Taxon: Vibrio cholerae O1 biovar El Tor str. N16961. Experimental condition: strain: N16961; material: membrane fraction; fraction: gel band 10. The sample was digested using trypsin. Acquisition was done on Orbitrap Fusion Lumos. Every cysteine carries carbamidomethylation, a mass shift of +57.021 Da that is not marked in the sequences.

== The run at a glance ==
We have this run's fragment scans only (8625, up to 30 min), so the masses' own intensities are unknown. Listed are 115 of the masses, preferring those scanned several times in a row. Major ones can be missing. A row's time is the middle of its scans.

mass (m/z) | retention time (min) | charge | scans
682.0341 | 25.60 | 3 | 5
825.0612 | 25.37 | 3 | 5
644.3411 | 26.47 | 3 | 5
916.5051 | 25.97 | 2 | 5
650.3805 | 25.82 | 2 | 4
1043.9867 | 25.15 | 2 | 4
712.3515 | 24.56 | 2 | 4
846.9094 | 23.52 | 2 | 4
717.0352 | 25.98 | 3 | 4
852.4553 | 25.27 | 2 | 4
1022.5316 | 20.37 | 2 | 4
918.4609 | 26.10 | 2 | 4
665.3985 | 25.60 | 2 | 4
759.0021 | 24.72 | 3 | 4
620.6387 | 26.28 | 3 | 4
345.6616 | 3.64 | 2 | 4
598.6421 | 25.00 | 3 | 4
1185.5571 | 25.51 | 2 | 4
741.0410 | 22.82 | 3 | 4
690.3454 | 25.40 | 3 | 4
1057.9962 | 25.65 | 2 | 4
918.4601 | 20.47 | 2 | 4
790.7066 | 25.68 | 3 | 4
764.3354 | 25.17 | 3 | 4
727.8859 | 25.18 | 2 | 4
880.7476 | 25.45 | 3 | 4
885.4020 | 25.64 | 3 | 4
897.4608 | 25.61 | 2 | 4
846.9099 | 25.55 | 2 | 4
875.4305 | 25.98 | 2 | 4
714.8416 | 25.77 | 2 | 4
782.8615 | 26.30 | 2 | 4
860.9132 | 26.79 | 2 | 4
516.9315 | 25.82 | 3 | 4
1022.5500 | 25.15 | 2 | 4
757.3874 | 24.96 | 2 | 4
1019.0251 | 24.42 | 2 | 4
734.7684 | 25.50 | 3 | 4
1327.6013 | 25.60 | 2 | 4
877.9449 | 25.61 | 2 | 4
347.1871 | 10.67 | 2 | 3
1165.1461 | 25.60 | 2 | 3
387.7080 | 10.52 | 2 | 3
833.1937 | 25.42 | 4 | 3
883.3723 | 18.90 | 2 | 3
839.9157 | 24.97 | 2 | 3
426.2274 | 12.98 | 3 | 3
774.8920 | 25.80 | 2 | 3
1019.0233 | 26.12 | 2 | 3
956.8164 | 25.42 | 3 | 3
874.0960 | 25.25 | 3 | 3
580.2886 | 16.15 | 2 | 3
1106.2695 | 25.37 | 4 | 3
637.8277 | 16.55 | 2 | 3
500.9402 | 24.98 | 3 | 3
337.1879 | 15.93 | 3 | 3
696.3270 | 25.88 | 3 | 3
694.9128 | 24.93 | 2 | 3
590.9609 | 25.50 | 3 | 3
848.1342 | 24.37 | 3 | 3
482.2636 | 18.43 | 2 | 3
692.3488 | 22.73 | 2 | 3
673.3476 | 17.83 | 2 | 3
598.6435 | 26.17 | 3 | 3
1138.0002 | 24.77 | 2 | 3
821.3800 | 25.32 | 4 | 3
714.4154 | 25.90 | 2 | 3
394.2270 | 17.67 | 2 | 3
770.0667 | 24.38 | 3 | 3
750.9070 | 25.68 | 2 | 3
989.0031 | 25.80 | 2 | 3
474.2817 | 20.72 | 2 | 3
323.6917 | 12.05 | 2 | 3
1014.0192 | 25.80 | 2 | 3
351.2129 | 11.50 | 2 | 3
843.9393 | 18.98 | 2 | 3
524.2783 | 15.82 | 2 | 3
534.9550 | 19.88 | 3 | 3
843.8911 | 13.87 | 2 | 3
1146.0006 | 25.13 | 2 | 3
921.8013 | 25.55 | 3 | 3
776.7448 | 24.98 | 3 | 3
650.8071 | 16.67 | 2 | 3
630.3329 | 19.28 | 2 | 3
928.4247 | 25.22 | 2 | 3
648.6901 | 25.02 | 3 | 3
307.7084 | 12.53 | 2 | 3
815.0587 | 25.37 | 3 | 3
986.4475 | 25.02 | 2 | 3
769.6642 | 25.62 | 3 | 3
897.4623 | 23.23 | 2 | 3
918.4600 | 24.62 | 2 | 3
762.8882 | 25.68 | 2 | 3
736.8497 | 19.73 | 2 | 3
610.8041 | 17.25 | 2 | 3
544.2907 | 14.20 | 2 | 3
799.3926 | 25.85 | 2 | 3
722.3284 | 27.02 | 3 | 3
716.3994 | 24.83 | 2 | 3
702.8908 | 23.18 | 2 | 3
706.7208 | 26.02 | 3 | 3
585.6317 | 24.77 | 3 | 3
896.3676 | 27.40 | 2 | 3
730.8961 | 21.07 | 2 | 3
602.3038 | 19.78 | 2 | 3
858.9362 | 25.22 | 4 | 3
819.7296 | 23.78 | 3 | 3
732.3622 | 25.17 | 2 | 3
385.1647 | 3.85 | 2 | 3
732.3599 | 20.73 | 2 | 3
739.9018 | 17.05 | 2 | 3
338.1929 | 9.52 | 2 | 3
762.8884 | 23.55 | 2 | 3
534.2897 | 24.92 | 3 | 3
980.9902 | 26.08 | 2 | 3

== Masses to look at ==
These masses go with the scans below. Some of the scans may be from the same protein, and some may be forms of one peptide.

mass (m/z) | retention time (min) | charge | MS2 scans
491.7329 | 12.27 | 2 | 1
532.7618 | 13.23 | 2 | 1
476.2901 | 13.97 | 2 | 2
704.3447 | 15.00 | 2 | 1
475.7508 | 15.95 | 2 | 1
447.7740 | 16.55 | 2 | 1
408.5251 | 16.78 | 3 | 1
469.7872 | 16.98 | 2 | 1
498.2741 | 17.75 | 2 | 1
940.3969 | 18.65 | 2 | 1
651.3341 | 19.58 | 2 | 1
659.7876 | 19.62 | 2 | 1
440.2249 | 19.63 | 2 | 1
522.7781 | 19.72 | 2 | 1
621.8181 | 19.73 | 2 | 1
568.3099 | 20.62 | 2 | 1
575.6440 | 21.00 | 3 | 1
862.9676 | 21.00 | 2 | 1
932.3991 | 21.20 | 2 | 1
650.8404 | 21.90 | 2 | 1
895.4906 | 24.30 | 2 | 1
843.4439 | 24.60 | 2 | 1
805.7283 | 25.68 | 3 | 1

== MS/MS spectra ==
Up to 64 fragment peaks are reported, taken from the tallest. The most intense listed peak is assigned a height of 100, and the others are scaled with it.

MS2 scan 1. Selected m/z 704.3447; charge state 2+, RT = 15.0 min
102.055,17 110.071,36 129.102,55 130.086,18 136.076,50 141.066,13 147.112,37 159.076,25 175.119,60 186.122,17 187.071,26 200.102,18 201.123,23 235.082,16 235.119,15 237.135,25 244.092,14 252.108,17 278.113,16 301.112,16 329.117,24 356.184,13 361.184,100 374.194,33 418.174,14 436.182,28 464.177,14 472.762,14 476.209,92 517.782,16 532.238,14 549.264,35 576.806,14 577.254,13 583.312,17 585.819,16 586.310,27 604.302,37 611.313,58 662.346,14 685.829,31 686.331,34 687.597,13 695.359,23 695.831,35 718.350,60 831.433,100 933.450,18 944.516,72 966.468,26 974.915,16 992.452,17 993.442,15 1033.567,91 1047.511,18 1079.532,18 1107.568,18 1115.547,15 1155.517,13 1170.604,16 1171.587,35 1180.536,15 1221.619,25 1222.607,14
Candidate: GEGGYLLNKDGER
Estimated confidence: 0.99
Fragment ions:
Imm-E 102.055
Imm-Y 136.076
a2 159.076
y1 175.119
b2 187.071
b3 244.092
int. GGY 278.113
b4 301.112
y3 361.184
a5 436.182
b5 464.177
y8++ 472.762
y4 476.209
a6 549.264
b6 577.254
y5 604.302
y11++ 611.313
precursor-NH3++ 695.831
y6 718.350
y7 831.433
y8 944.516
b10 1047.511
y9 1107.568
y11 1221.619

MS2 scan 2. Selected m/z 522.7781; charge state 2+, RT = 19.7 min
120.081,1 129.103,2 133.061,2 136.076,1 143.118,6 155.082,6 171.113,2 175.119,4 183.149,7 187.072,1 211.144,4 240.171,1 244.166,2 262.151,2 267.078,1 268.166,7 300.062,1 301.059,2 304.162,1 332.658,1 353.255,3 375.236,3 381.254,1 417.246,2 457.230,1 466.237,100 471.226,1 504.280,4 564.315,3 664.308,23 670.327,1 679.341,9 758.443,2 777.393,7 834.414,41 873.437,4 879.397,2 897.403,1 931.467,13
Candidate: LPGICELSR
Estimated confidence: 0.99
Fragment ions:
int. GI-CO 143.118
int. PG 155.082
int. GI 171.113
y1 175.119
a2 183.149
b2 211.144
a3 240.171
y2 262.151
b3 268.166
y5++ 332.658
a4 353.255
y3 375.236
b4 381.254
y8-H2O++ 457.230
y8++ 466.237
y4 504.280
y5 664.308
b6 670.327
y6 777.393
y7 834.414
y8 931.467

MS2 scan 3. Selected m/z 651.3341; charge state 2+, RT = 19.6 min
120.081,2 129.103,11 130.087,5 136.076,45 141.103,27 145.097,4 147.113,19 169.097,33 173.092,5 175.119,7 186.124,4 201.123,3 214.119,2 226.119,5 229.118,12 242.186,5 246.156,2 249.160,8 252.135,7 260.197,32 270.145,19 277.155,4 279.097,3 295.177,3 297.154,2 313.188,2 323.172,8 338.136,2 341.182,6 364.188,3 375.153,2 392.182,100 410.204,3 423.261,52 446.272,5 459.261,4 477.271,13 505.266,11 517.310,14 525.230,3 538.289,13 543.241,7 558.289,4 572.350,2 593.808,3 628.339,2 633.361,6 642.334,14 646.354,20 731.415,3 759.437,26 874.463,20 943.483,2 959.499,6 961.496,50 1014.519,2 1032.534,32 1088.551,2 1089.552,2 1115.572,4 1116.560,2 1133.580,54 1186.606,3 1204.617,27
Candidate: PATASDIEASLAR
Estimated confidence: 0.90
Fragment ions:
a2 141.103
int. AT-CO 145.097
b2 169.097
int. AT 173.092
y1 175.119
int. SL 201.123
int. DI 229.118
y2 246.156
b3-H2O 252.135
b3 270.145
a4 313.188
b4-H2O 323.172
b4 341.182
int. TASD 375.153
b5-H2O 410.204
y4 446.272
y5 517.310
b6-H2O 525.230
b6 543.241
y11-H2O++ 558.289
y12-H2O++ 593.808
y6-H2O 628.339
precursor-H2O++ 642.334
y6 646.354
y7 759.437
y8 874.463
y9-H2O 943.483
y9 961.496
y10-H2O 1014.519
y10 1032.534
y11-H2O 1115.572
y11-NH3 1116.560
y11 1133.580
y12-H2O 1186.606
y12 1204.617

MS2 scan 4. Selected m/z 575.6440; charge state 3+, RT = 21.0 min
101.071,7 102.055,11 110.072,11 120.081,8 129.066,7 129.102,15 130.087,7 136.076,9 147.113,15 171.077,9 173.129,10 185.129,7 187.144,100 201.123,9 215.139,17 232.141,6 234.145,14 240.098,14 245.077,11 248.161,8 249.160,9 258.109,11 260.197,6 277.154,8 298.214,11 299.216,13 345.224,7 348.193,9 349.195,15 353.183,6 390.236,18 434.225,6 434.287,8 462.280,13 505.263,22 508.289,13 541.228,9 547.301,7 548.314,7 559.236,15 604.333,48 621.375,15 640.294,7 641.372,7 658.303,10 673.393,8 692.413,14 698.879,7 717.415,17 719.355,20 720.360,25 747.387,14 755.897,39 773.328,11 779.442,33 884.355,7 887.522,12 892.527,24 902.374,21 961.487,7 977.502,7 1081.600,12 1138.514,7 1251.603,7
Candidate: TINDSLGHTIGDQLIK
Estimated confidence: 0.99
Fragment ions:
Imm-Q 101.071
Imm-H 110.072
y1-H2O 129.102
y1-NH3 130.087
y1 147.113
y3++ 187.144
b2 215.139
y2 260.197
y6 673.393
y13++ 698.879
y14-NH3++ 747.387
y14++ 755.897
y8 887.522
y10 1081.600
Probably co-isolated: EQLSALYLGR (2+, m/z 575.32): y2 232.141, b2 258.109, y3 345.224, y4 508.289, y5 621.375, y6 692.413, y7 779.442, y8 892.527

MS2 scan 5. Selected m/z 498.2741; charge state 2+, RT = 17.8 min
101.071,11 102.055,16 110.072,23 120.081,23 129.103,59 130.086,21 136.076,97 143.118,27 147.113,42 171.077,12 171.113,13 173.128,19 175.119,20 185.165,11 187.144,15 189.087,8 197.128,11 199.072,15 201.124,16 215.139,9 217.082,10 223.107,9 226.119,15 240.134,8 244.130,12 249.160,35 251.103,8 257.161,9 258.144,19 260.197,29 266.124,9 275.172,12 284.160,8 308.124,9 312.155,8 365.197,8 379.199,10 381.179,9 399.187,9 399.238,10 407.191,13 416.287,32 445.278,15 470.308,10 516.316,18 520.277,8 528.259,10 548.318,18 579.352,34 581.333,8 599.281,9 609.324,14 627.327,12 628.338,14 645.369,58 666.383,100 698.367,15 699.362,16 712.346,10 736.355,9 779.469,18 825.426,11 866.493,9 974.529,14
Candidate: ESISYGVIK
Estimated confidence: 0.99
Fragment ions:
a1 102.055
y1-H2O 129.103
y1-NH3 130.086
Imm-Y 136.076
y1 147.113
a2 189.087
b2-H2O 199.072
b2 217.082
y2 260.197
int. SYG 308.124
b3-H2O 312.155
b4-H2O 399.187
int. SYGV 407.191
y4 416.287
y5 579.352
y6 666.383
b7 736.355
y7 779.469
y8 866.493
Probably co-isolated: AGHVYVAM[Oxidation]PPLYR (3+, m/z 497.26): y1 175.119, b3 266.124, b4 365.197, b5 528.259, y4 548.318, b6 627.327, y5 645.369, b7 698.367

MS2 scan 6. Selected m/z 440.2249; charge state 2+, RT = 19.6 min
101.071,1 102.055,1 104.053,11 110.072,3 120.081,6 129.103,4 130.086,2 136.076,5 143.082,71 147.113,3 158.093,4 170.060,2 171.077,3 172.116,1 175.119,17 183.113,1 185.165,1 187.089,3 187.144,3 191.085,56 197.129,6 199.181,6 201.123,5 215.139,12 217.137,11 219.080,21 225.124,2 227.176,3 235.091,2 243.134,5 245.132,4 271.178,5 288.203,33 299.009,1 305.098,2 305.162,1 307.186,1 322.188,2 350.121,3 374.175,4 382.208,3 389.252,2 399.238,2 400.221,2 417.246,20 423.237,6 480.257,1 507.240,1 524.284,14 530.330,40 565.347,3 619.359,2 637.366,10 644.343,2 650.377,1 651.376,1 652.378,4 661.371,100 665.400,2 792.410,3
Candidate: SMMIEIR
Estimated confidence: 0.99
Fragment ions:
Imm-E 102.055
Imm-M 104.053
y1-NH3 158.093
y1 175.119
a2 191.085
int. IE-CO 215.139
int. MI-CO 217.137
b2 219.080
int. IE-H2O 225.124
int. IE 243.134
int. MI 245.132
y2-NH3 271.178
y2 288.203
b3 350.121
int. MIE 374.175
y3-H2O 399.238
y3-NH3 400.221
y3 417.246
y4 530.330
y5-NH3 644.343
y5 661.371
y6 792.410

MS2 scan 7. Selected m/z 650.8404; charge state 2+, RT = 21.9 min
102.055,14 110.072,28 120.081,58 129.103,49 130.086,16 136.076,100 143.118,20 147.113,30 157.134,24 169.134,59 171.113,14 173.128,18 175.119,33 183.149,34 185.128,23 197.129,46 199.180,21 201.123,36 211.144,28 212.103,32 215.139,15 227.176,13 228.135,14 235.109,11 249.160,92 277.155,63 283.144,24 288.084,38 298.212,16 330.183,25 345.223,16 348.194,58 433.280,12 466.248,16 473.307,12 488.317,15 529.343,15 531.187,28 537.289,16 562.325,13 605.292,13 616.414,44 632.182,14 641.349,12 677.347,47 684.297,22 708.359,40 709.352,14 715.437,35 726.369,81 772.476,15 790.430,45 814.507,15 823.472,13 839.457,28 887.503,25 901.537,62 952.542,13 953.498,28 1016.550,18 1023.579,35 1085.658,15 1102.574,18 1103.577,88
Candidate: LSFYIDGSSIAK
Estimated confidence: 0.99
Fragment ions:
Imm-F 120.081
y1-H2O 129.103
y1-NH3 130.086
Imm-Y 136.076
y1 147.113
a2 173.128
b2 201.123
b3-H2O 330.183
b3 348.194
y6 562.325
y7 677.347
y8 790.430
y9 953.498

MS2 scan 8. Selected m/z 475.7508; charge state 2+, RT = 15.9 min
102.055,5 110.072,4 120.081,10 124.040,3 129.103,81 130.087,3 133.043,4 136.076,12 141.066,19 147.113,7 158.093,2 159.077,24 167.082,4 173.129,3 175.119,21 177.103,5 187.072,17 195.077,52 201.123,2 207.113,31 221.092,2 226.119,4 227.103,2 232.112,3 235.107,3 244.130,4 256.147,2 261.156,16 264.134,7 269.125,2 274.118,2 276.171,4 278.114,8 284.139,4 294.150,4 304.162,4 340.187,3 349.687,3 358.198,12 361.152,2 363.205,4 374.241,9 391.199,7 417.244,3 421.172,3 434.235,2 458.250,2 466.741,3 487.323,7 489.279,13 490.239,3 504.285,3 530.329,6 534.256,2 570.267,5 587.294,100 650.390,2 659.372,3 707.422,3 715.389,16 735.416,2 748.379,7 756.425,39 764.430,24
Compared with scan 1, this peptide measures about 457.19 Da lighter. Recurring here: scan 1's b2. Moved by the same mass: scan 1's y5 to 147.113 (y1 here), y6 to 261.156 (y2 here), y7 to 374.241 (y3 here), y8 to 487.323 (y4 here), y9 to 650.390 (y5 here).
Candidate: GEGGYLLNK
Estimated confidence: 0.99
Fragment ions:
Imm-E 102.055
y1-H2O 129.103
y1-NH3 130.087
Imm-Y 136.076
y1 147.113
a2 159.077
b2 187.072
y2-NH3 244.130
y2 261.156
y3 374.241
y4 487.323
y5 650.390
y7 764.430

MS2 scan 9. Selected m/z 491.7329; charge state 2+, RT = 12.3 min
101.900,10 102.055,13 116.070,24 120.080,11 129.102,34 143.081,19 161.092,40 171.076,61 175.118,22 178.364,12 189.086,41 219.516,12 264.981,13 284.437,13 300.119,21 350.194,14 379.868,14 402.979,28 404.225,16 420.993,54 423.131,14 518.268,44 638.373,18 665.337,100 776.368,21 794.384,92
Candidate: STEFNTQR
Estimated confidence: 0.99
Fragment ions:
Imm-E 102.055
Imm-F 120.080
a2 161.092
b2-H2O 171.076
y1 175.118
b2 189.086
b3-H2O 300.119
y3 404.225
y4 518.268
y5 665.337
y6-H2O 776.368
y6 794.384

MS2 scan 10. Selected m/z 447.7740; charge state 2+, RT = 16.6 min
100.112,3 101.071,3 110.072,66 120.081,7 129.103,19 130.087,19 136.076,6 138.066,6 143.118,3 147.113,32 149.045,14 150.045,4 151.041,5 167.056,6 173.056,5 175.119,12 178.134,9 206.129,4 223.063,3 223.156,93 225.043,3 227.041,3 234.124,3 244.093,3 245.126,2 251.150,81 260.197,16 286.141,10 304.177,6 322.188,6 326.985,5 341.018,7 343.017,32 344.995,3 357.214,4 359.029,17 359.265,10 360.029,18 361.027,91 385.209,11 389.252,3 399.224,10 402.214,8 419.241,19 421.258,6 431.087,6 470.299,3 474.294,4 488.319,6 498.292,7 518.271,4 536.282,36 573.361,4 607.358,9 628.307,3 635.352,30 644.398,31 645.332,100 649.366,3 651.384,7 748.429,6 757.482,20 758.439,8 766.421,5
Candidate: HLAVDVLK
Estimated confidence: 0.99
Fragment ions:
Imm-H 110.072
y1-H2O 129.103
y1-NH3 130.087
y1 147.113
a2 223.156
b2 251.150
y2 260.197
int. AVD 286.141
b3-H2O 304.177
b3 322.188
y3 359.265
int. AVDV 385.209
int. LAVD 399.224
b4 421.258
y4 474.294
b5-H2O 518.271
b5 536.282
y5 573.361
a6 607.358
b6 635.352
y6 644.398
b7 748.429
y7 757.482
Probably co-isolated: DGAYVTLR (2+, m/z 447.74): b2 173.056, y1 175.119, b3 244.093, y3 389.252, y4 488.319, y5 651.384

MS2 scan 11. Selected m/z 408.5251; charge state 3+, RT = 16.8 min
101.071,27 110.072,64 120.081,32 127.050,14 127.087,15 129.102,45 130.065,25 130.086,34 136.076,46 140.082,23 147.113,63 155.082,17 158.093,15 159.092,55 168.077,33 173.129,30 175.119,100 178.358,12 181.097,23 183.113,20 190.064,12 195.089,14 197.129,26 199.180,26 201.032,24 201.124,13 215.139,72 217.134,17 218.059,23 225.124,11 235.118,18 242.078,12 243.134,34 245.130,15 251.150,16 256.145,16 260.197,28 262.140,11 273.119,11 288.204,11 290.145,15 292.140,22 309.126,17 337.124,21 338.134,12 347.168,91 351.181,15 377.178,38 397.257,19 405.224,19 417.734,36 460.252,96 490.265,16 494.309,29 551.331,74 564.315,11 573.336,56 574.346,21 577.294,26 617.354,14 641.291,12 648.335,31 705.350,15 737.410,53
Candidate: GCDGPWGPHIK
Estimated confidence: 0.99
Fragment ions:
Imm-H 110.072
y1-H2O 129.102
y1-NH3 130.086
y1 147.113
Imm-W 159.092
a2 190.064
b2 218.059
y2 260.197
int. GPH 292.140
y3 397.257
int. GPHI 405.224
y7++ 417.734
y4 494.309
y5 551.331
y6 737.410

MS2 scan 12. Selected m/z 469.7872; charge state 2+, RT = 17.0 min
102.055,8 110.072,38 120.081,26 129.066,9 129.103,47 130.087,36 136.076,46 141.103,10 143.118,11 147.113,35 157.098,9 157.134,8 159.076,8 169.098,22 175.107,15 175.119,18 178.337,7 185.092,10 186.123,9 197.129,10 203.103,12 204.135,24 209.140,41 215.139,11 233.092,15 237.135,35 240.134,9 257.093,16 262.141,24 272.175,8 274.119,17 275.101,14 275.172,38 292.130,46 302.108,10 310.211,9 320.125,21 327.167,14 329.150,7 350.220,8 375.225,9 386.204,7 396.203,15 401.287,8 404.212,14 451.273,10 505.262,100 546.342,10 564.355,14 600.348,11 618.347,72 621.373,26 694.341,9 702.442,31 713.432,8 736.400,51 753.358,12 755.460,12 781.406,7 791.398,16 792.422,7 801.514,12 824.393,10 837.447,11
Candidate: HVLTLIDK
Estimated confidence: 0.99
Fragment ions:
Imm-H 110.072
y1-H2O 129.103
y1-NH3 130.087
y1 147.113
a2 209.140
b2 237.135
y2 262.141
b3 350.220
y3 375.225
b4 451.273
b5-H2O 546.342
b5 564.355
y6 702.442
y7 801.514

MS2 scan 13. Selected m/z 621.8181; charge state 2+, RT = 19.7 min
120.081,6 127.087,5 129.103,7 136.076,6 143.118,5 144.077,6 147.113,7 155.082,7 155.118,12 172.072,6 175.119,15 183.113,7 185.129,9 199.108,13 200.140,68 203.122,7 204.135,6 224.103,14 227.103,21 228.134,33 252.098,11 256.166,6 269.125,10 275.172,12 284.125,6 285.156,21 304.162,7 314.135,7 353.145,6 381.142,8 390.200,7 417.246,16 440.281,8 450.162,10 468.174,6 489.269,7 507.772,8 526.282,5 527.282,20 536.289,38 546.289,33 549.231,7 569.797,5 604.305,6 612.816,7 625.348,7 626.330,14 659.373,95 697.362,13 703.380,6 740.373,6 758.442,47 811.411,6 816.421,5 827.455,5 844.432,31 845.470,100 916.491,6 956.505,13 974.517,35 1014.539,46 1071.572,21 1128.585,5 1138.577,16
Candidate: NGPESVIELER
Estimated confidence: 0.99
Fragment ions:
int. GP-CO 127.087
a2 144.077
int. GP 155.082
b2 172.072
y1 175.119
int. PE-CO 199.108
int. PE 227.103
b3-NH3 252.098
b3 269.125
int. GPE 284.125
y2 304.162
int. PES 314.135
b4-NH3 381.142
y3 417.246
b5-NH3 468.174
y9-H2O++ 527.282
y9++ 536.289
y4 546.289
precursor-H2O++ 612.816
y5 659.373
y6 758.442
y7 845.470
y8-H2O 956.505
y8 974.517
y9 1071.572
y10 1128.585
Probably co-isolated: NIGIFAHVDAGK (2+, m/z 621.33): y1 147.113, y2 204.135, b2 228.134, y3 275.172, b3 285.156, y4 390.200, y5 489.269, y6 626.330, y7 697.362, y8 844.432, y10 1014.539

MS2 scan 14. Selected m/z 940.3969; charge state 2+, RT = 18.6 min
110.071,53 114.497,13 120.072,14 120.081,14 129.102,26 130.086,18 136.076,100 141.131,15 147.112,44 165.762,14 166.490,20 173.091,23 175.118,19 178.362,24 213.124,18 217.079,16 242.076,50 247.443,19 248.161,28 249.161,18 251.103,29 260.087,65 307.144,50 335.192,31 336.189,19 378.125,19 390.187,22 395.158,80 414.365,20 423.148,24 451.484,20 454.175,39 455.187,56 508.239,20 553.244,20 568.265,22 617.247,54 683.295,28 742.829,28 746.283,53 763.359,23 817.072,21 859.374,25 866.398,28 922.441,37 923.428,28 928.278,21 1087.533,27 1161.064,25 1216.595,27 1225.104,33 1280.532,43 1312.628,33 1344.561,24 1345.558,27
Candidate: GSDYIGDQNAIEYM[Oxidation]CK
Estimated confidence: 0.99
Fragment ions:
y1-H2O 129.102
y1-NH3 130.086
Imm-Y 136.076
y1 147.112
b3-H2O 242.076
b3 260.087
y2 307.144
a4 395.158
b4 423.148
y3 454.175
y4-CH4SO 553.244
y4 617.247
y5 746.283
y6 859.374
y11 1344.561
y11 iso1 1345.558

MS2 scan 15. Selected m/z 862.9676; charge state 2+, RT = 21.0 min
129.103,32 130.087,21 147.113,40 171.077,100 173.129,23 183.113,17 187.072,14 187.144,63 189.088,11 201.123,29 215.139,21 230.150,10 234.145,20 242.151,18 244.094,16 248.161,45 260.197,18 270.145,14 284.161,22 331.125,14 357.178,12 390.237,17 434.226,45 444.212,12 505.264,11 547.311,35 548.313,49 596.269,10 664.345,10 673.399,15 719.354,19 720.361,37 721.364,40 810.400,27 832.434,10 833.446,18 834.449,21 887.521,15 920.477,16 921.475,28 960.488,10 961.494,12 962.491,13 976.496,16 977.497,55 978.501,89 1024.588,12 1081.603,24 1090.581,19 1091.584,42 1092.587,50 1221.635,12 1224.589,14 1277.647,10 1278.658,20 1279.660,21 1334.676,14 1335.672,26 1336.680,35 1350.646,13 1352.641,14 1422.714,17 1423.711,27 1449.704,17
Same neutral mass as scan 4, in a different charge state and at about the same time. Recurring here: scan 4's b2, y1, y2, y8 and y10.
Candidate: TINDSLGHTIGDQLIK
Estimated confidence: 0.90
Fragment ions:
y1-H2O 129.103
y1-NH3 130.087
y1 147.113
a2 187.144
b2 215.139
y2 260.197
b4 444.212
y8 887.521
y9 1024.588
y10 1081.603
b12 1224.589
b13 1352.641

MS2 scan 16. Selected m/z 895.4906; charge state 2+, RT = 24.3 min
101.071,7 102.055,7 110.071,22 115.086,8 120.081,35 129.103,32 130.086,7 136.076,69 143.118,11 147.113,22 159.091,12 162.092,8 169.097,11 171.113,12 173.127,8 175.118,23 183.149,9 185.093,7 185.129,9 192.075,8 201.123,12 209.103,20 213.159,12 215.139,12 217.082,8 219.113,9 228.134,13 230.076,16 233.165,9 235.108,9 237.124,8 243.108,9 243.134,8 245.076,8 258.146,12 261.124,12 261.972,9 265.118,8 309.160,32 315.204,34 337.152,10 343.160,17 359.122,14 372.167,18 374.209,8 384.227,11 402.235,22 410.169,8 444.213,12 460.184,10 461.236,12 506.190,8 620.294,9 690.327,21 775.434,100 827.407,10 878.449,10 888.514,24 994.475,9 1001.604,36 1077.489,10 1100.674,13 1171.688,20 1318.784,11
Candidate: IGGDEFAVLIPYLSPAK
Estimated confidence: 0.99
Fragment ions:
Imm-E 102.055
Imm-F 120.081
y1-H2O 129.103
y1-NH3 130.086
Imm-Y 136.076
a2 143.118
y1 147.113
int. PA 169.097
b2 171.113
int. SP 185.093
y2-NH3 201.123
int. VL 213.159
int. DE-CO 217.082
int. FA 219.113
b3 228.134
int. GGD 230.076
int. DE 245.076
int. PY 261.124
y3 315.204
b4 343.160
int. GGDE 359.122
int. IPY 374.209
y4-H2O 384.227
y4 402.235
int. PYLS 461.236
y7 775.434
y8 888.514
y9 1001.604
y10 1100.674
y12 1318.784

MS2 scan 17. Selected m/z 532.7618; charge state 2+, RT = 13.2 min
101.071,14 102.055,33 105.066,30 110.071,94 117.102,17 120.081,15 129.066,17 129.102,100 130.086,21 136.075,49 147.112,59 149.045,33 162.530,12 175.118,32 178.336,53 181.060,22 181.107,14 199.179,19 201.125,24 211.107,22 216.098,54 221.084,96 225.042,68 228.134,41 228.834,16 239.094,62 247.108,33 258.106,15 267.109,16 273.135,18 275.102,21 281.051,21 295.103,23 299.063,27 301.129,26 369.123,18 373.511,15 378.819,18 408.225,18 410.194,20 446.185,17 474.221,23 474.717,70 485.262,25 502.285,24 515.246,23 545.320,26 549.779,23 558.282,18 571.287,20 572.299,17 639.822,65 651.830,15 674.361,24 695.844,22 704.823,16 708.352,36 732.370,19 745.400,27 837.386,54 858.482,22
Candidate: VQEHYNFK
Estimated confidence: 0.99
Fragment ions:
Imm-Q 101.071
Imm-E 102.055
Imm-H 110.071
Imm-F 120.081
y1-H2O 129.102
y1-NH3 130.086
Imm-Y 136.075
y1 147.112
b2-NH3 211.107
b2 228.134
y3 408.225
y6-H2O++ 410.194
y7-H2O++ 474.221
y7-NH3++ 474.717
y4 571.287
y5 708.352
y6 837.386

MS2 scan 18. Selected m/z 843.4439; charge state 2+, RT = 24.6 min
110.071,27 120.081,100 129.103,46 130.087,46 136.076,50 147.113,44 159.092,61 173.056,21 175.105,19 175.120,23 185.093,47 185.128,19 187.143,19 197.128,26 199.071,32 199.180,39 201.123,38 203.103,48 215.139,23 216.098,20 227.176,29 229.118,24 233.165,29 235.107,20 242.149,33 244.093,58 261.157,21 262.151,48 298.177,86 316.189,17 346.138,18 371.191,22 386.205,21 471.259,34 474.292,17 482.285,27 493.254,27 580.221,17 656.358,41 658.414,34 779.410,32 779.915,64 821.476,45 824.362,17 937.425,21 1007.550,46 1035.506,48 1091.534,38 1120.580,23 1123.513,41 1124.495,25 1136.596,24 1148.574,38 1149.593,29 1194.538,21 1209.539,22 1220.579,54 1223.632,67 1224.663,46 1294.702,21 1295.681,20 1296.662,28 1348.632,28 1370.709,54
Candidate: TTIFSEWYALDLVK
Estimated confidence: 0.99
Fragment ions:
Imm-F 120.081
y1-H2O 129.103
y1-NH3 130.087
Imm-Y 136.076
y1 147.113
Imm-W 159.092
a2 175.105
b2-H2O 185.093
b2 203.103
b3-H2O 298.177
b3 316.189
y4 474.292
y6 658.414
y7 821.476
y8 1007.550
y9 1136.596
y10 1223.632
y11 1370.709

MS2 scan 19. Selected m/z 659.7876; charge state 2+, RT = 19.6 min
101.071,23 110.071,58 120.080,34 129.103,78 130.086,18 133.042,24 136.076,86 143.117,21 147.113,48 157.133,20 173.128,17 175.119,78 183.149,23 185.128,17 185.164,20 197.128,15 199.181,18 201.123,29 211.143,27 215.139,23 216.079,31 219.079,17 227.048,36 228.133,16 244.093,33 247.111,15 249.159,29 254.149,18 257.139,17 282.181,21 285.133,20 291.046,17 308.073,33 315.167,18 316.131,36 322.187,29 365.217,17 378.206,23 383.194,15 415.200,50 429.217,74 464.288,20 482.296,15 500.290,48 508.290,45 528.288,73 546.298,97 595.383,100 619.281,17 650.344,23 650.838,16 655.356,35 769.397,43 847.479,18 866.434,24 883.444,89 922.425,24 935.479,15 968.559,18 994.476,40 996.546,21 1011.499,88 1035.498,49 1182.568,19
Candidate: CM[Oxidation]QNNFSVFR
Estimated confidence: 0.99
Fragment ions:
Imm-Q 101.071
Imm-F 120.080
a1 133.042
y1 175.119
b2 308.073
y2 322.187
y4 508.290
y5 655.356
y6 769.397
y7 883.444
y8-NH3 994.476
y8 1011.499

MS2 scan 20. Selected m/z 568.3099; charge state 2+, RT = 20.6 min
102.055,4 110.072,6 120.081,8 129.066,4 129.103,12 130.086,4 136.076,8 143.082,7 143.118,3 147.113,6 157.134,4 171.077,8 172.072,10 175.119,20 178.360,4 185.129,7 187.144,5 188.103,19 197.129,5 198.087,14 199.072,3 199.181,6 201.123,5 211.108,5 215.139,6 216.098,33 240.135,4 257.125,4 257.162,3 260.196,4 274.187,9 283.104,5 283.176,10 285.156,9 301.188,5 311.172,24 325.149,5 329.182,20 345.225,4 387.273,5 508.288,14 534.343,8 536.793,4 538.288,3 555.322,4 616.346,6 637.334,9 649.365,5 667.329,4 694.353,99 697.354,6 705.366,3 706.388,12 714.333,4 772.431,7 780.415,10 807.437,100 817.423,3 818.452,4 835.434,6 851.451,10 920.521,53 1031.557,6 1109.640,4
Candidate: NTLLGEYAVR
Estimated confidence: 0.99
Fragment ions:
Imm-E 102.055
Imm-Y 136.076
y1 175.119
int. TL-CO 187.144
a2 188.103
int. TL-H2O 197.129
b2-H2O 198.087
b2-NH3 199.072
int. TL 215.139
b2 216.098
y2-NH3 257.162
y2 274.187
a3 301.188
b3-H2O 311.172
b3 329.182
y3 345.225
y4 508.288
y5 637.334
y6 694.353
y7 807.437
y8 920.521

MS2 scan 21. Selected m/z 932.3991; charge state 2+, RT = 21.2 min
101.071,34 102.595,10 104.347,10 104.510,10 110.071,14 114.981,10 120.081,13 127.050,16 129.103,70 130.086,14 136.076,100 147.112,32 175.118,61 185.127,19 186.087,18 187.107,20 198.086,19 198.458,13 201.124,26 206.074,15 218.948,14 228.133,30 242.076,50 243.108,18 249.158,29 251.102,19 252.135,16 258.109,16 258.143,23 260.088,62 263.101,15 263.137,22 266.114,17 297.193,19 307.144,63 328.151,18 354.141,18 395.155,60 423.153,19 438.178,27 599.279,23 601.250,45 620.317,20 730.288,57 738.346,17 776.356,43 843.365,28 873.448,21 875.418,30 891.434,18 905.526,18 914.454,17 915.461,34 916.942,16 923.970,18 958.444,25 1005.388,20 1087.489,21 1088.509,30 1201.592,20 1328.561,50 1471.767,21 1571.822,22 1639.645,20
Relative to scan 14, this peptide measures about 16.00 Da lighter. Recurring here: scan 14's b3, b4, y1 and y2. Shifted by that mass: scan 14's y3 to 438.178, y4 to 601.250, y5 to 730.288, y6 to 843.365, y11 to 1328.561.
Candidate: GSDYIGDQNAIEYMCK
Estimated confidence: 0.99
Fragment ions:
Imm-Q 101.071
b2-H2O 127.050
y1-H2O 129.103
y1-NH3 130.086
Imm-Y 136.076
y1 147.112
b3-H2O 242.076
b3 260.088
y2 307.144
a4 395.155
b4 423.153
y3 438.178
y4 601.250
y5 730.288
y6 843.365
y11 1328.561

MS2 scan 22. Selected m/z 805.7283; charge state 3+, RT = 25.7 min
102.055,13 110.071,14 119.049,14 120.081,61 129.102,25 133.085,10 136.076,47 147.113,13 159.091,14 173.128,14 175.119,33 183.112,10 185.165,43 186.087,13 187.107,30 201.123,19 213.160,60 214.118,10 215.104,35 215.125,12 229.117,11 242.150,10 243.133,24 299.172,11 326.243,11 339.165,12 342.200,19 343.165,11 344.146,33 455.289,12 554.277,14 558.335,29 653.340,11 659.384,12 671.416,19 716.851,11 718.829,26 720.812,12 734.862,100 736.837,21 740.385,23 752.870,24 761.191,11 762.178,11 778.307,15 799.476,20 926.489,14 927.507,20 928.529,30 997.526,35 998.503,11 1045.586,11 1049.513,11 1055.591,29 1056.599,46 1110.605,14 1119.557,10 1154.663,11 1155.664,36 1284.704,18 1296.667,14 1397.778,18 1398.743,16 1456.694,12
Candidate: DVEVQGLFACGEIASVSVHGANR
Estimated confidence: 0.99
Fragment ions:
Imm-E 102.055
Imm-H 110.071
Imm-F 120.081
y1 175.119
a2 187.107
b2 215.104
int. QGL 299.172
b3 344.146
y5 554.277
y6 653.340
y7 740.385
y9 926.489
y10 997.526
y11 1110.605
y13 1296.667
y14 1456.694
Probably co-isolated: LVLEVQQQLGGGVIR (2+, m/z 804.98): b2 213.160, b3 326.243, b4 455.289, y6 558.335, y7 671.416, y8 799.476, y10 1055.591, y11 1154.663

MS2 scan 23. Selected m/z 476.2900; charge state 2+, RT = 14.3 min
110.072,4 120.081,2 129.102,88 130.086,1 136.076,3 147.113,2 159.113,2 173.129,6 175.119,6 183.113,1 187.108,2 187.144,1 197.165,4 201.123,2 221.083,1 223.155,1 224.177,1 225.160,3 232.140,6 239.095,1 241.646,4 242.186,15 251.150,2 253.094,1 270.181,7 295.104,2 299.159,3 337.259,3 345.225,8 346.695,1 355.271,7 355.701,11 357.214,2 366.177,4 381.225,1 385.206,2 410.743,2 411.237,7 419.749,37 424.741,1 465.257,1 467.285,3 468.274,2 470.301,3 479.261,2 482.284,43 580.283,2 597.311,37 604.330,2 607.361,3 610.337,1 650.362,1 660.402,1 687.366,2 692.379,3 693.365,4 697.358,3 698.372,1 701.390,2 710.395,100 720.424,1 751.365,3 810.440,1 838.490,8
Candidate: LKLDHLGR
Estimated confidence: 0.99
Fragment ions:
Imm-H 110.072
y1 175.119
int. HL-CO 223.155
b2-H2O 224.177
b2-NH3 225.160
y2 232.140
y4++ 241.646
b2 242.186
int. HL 251.150
int. DH 253.094
y5++ 299.159
b3-H2O 337.259
y3 345.225
y6-H2O++ 346.695
b3 355.271
y6++ 355.701
int. KLD 357.214
int. LDH 366.177
y7-H2O++ 410.743
y7-NH3++ 411.237
y7++ 419.749
y4-NH3 465.257
precursor-H2O++ 467.285
b4 470.301
int. LDHL 479.261
y4 482.284
y5-NH3 580.283
y5 597.311
b5 607.361
y6-H2O 692.379
y6-NH3 693.365
y6 710.395
y7 838.490

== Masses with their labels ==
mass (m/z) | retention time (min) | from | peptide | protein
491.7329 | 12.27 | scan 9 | STEFNTQR | Succinate dehydrogenase flavoprotein subunit (Q9KQB1)
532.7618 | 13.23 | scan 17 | VQEHYNFK | cyclic-guanylate-specific phosphodiesterase (Q9KU65)
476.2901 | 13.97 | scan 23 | LKLDHLGR | Succinate dehydrogenase flavoprotein subunit (Q9KQB1)
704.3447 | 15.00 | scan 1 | GEGGYLLNKDGER | Succinate dehydrogenase flavoprotein subunit (Q9KQB1)
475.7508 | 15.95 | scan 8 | GEGGYLLNK | Succinate dehydrogenase flavoprotein subunit (Q9KQB1)
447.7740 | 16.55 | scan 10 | HLAVDVLK | cyclic-guanylate-specific phosphodiesterase (Q9KU65)
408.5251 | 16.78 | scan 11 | GCDGPWGPHIK | Succinate dehydrogenase flavoprotein subunit (Q9KQB1)
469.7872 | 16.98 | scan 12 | HVLTLIDK | VC_0605
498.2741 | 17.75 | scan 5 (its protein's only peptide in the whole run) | ESISYGVIK | Fructose-bisphosphate aldolase (Q9KUN7) (rests on one peptide)
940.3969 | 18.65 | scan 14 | GSDYIGDQNAIEYM[Oxidation]CK | Succinate dehydrogenase flavoprotein subunit (Q9KQB1)
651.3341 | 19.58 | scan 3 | PATASDIEASLAR | Succinate dehydrogenase flavoprotein subunit (Q9KQB1)
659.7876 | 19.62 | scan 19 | CM[Oxidation]QNNFSVFR | Succinate dehydrogenase flavoprotein subunit (Q9KQB1)
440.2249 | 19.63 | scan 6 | SMMIEIR | Succinate dehydrogenase flavoprotein subunit (Q9KQB1)
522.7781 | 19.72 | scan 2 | LPGICELSR | Succinate dehydrogenase flavoprotein subunit (Q9KQB1)
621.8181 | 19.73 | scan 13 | NGPESVIELER | Succinate dehydrogenase flavoprotein subunit (Q9KQB1)
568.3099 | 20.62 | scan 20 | NTLLGEYAVR | VC_0605
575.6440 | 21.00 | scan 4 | TINDSLGHTIGDQLIK | cyclic-guanylate-specific phosphodiesterase (Q9KU65)
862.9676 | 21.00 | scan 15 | TINDSLGHTIGDQLIK | cyclic-guanylate-specific phosphodiesterase (Q9KU65)
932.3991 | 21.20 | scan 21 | GSDYIGDQNAIEYMCK | Succinate dehydrogenase flavoprotein subunit (Q9KQB1)
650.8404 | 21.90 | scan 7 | LSFYIDGSSIAK | cyclic-guanylate-specific phosphodiesterase (Q9KU65)
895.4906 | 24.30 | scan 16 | IGGDEFAVLIPYLSPAK | cyclic-guanylate-specific phosphodiesterase (Q9KU65)
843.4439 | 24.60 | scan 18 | TTIFSEWYALDLVK | Succinate dehydrogenase flavoprotein subunit (Q9KQB1)
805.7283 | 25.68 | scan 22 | DVEVQGLFACGEIASVSVHGANR | Succinate dehydrogenase flavoprotein subunit (Q9KQB1)

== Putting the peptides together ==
- Scans 1, 2, 3, 6, 8, 9, 11, 13, 14, 18, 19, 21, 22 and 23: 13 peptides of Succinate dehydrogenase flavoprotein subunit (VC_2089, Q9KQB1). These scans cover residues 75-101, 158-171, 259-271, 292-298, 302-320, 327-335, 377-399, 431-443, 466-475 and 503-510 of its 588 residues.
- Scans 4, 7, 10, 15, 16 and 17: 5 peptides of cyclic-guanylate-specific phosphodiesterase (VC_0658, Q9KU65). These scans cover residues 45-52, 142-153, 286-301, 320-336 and 585-592 of its 685 residues.
- Scans 12 and 20: 2 peptides of UPF0231 protein VC_0605 (VC_0605, Q9KUB7). These scans cover residues 8-17 and 42-49 of its 126 residues.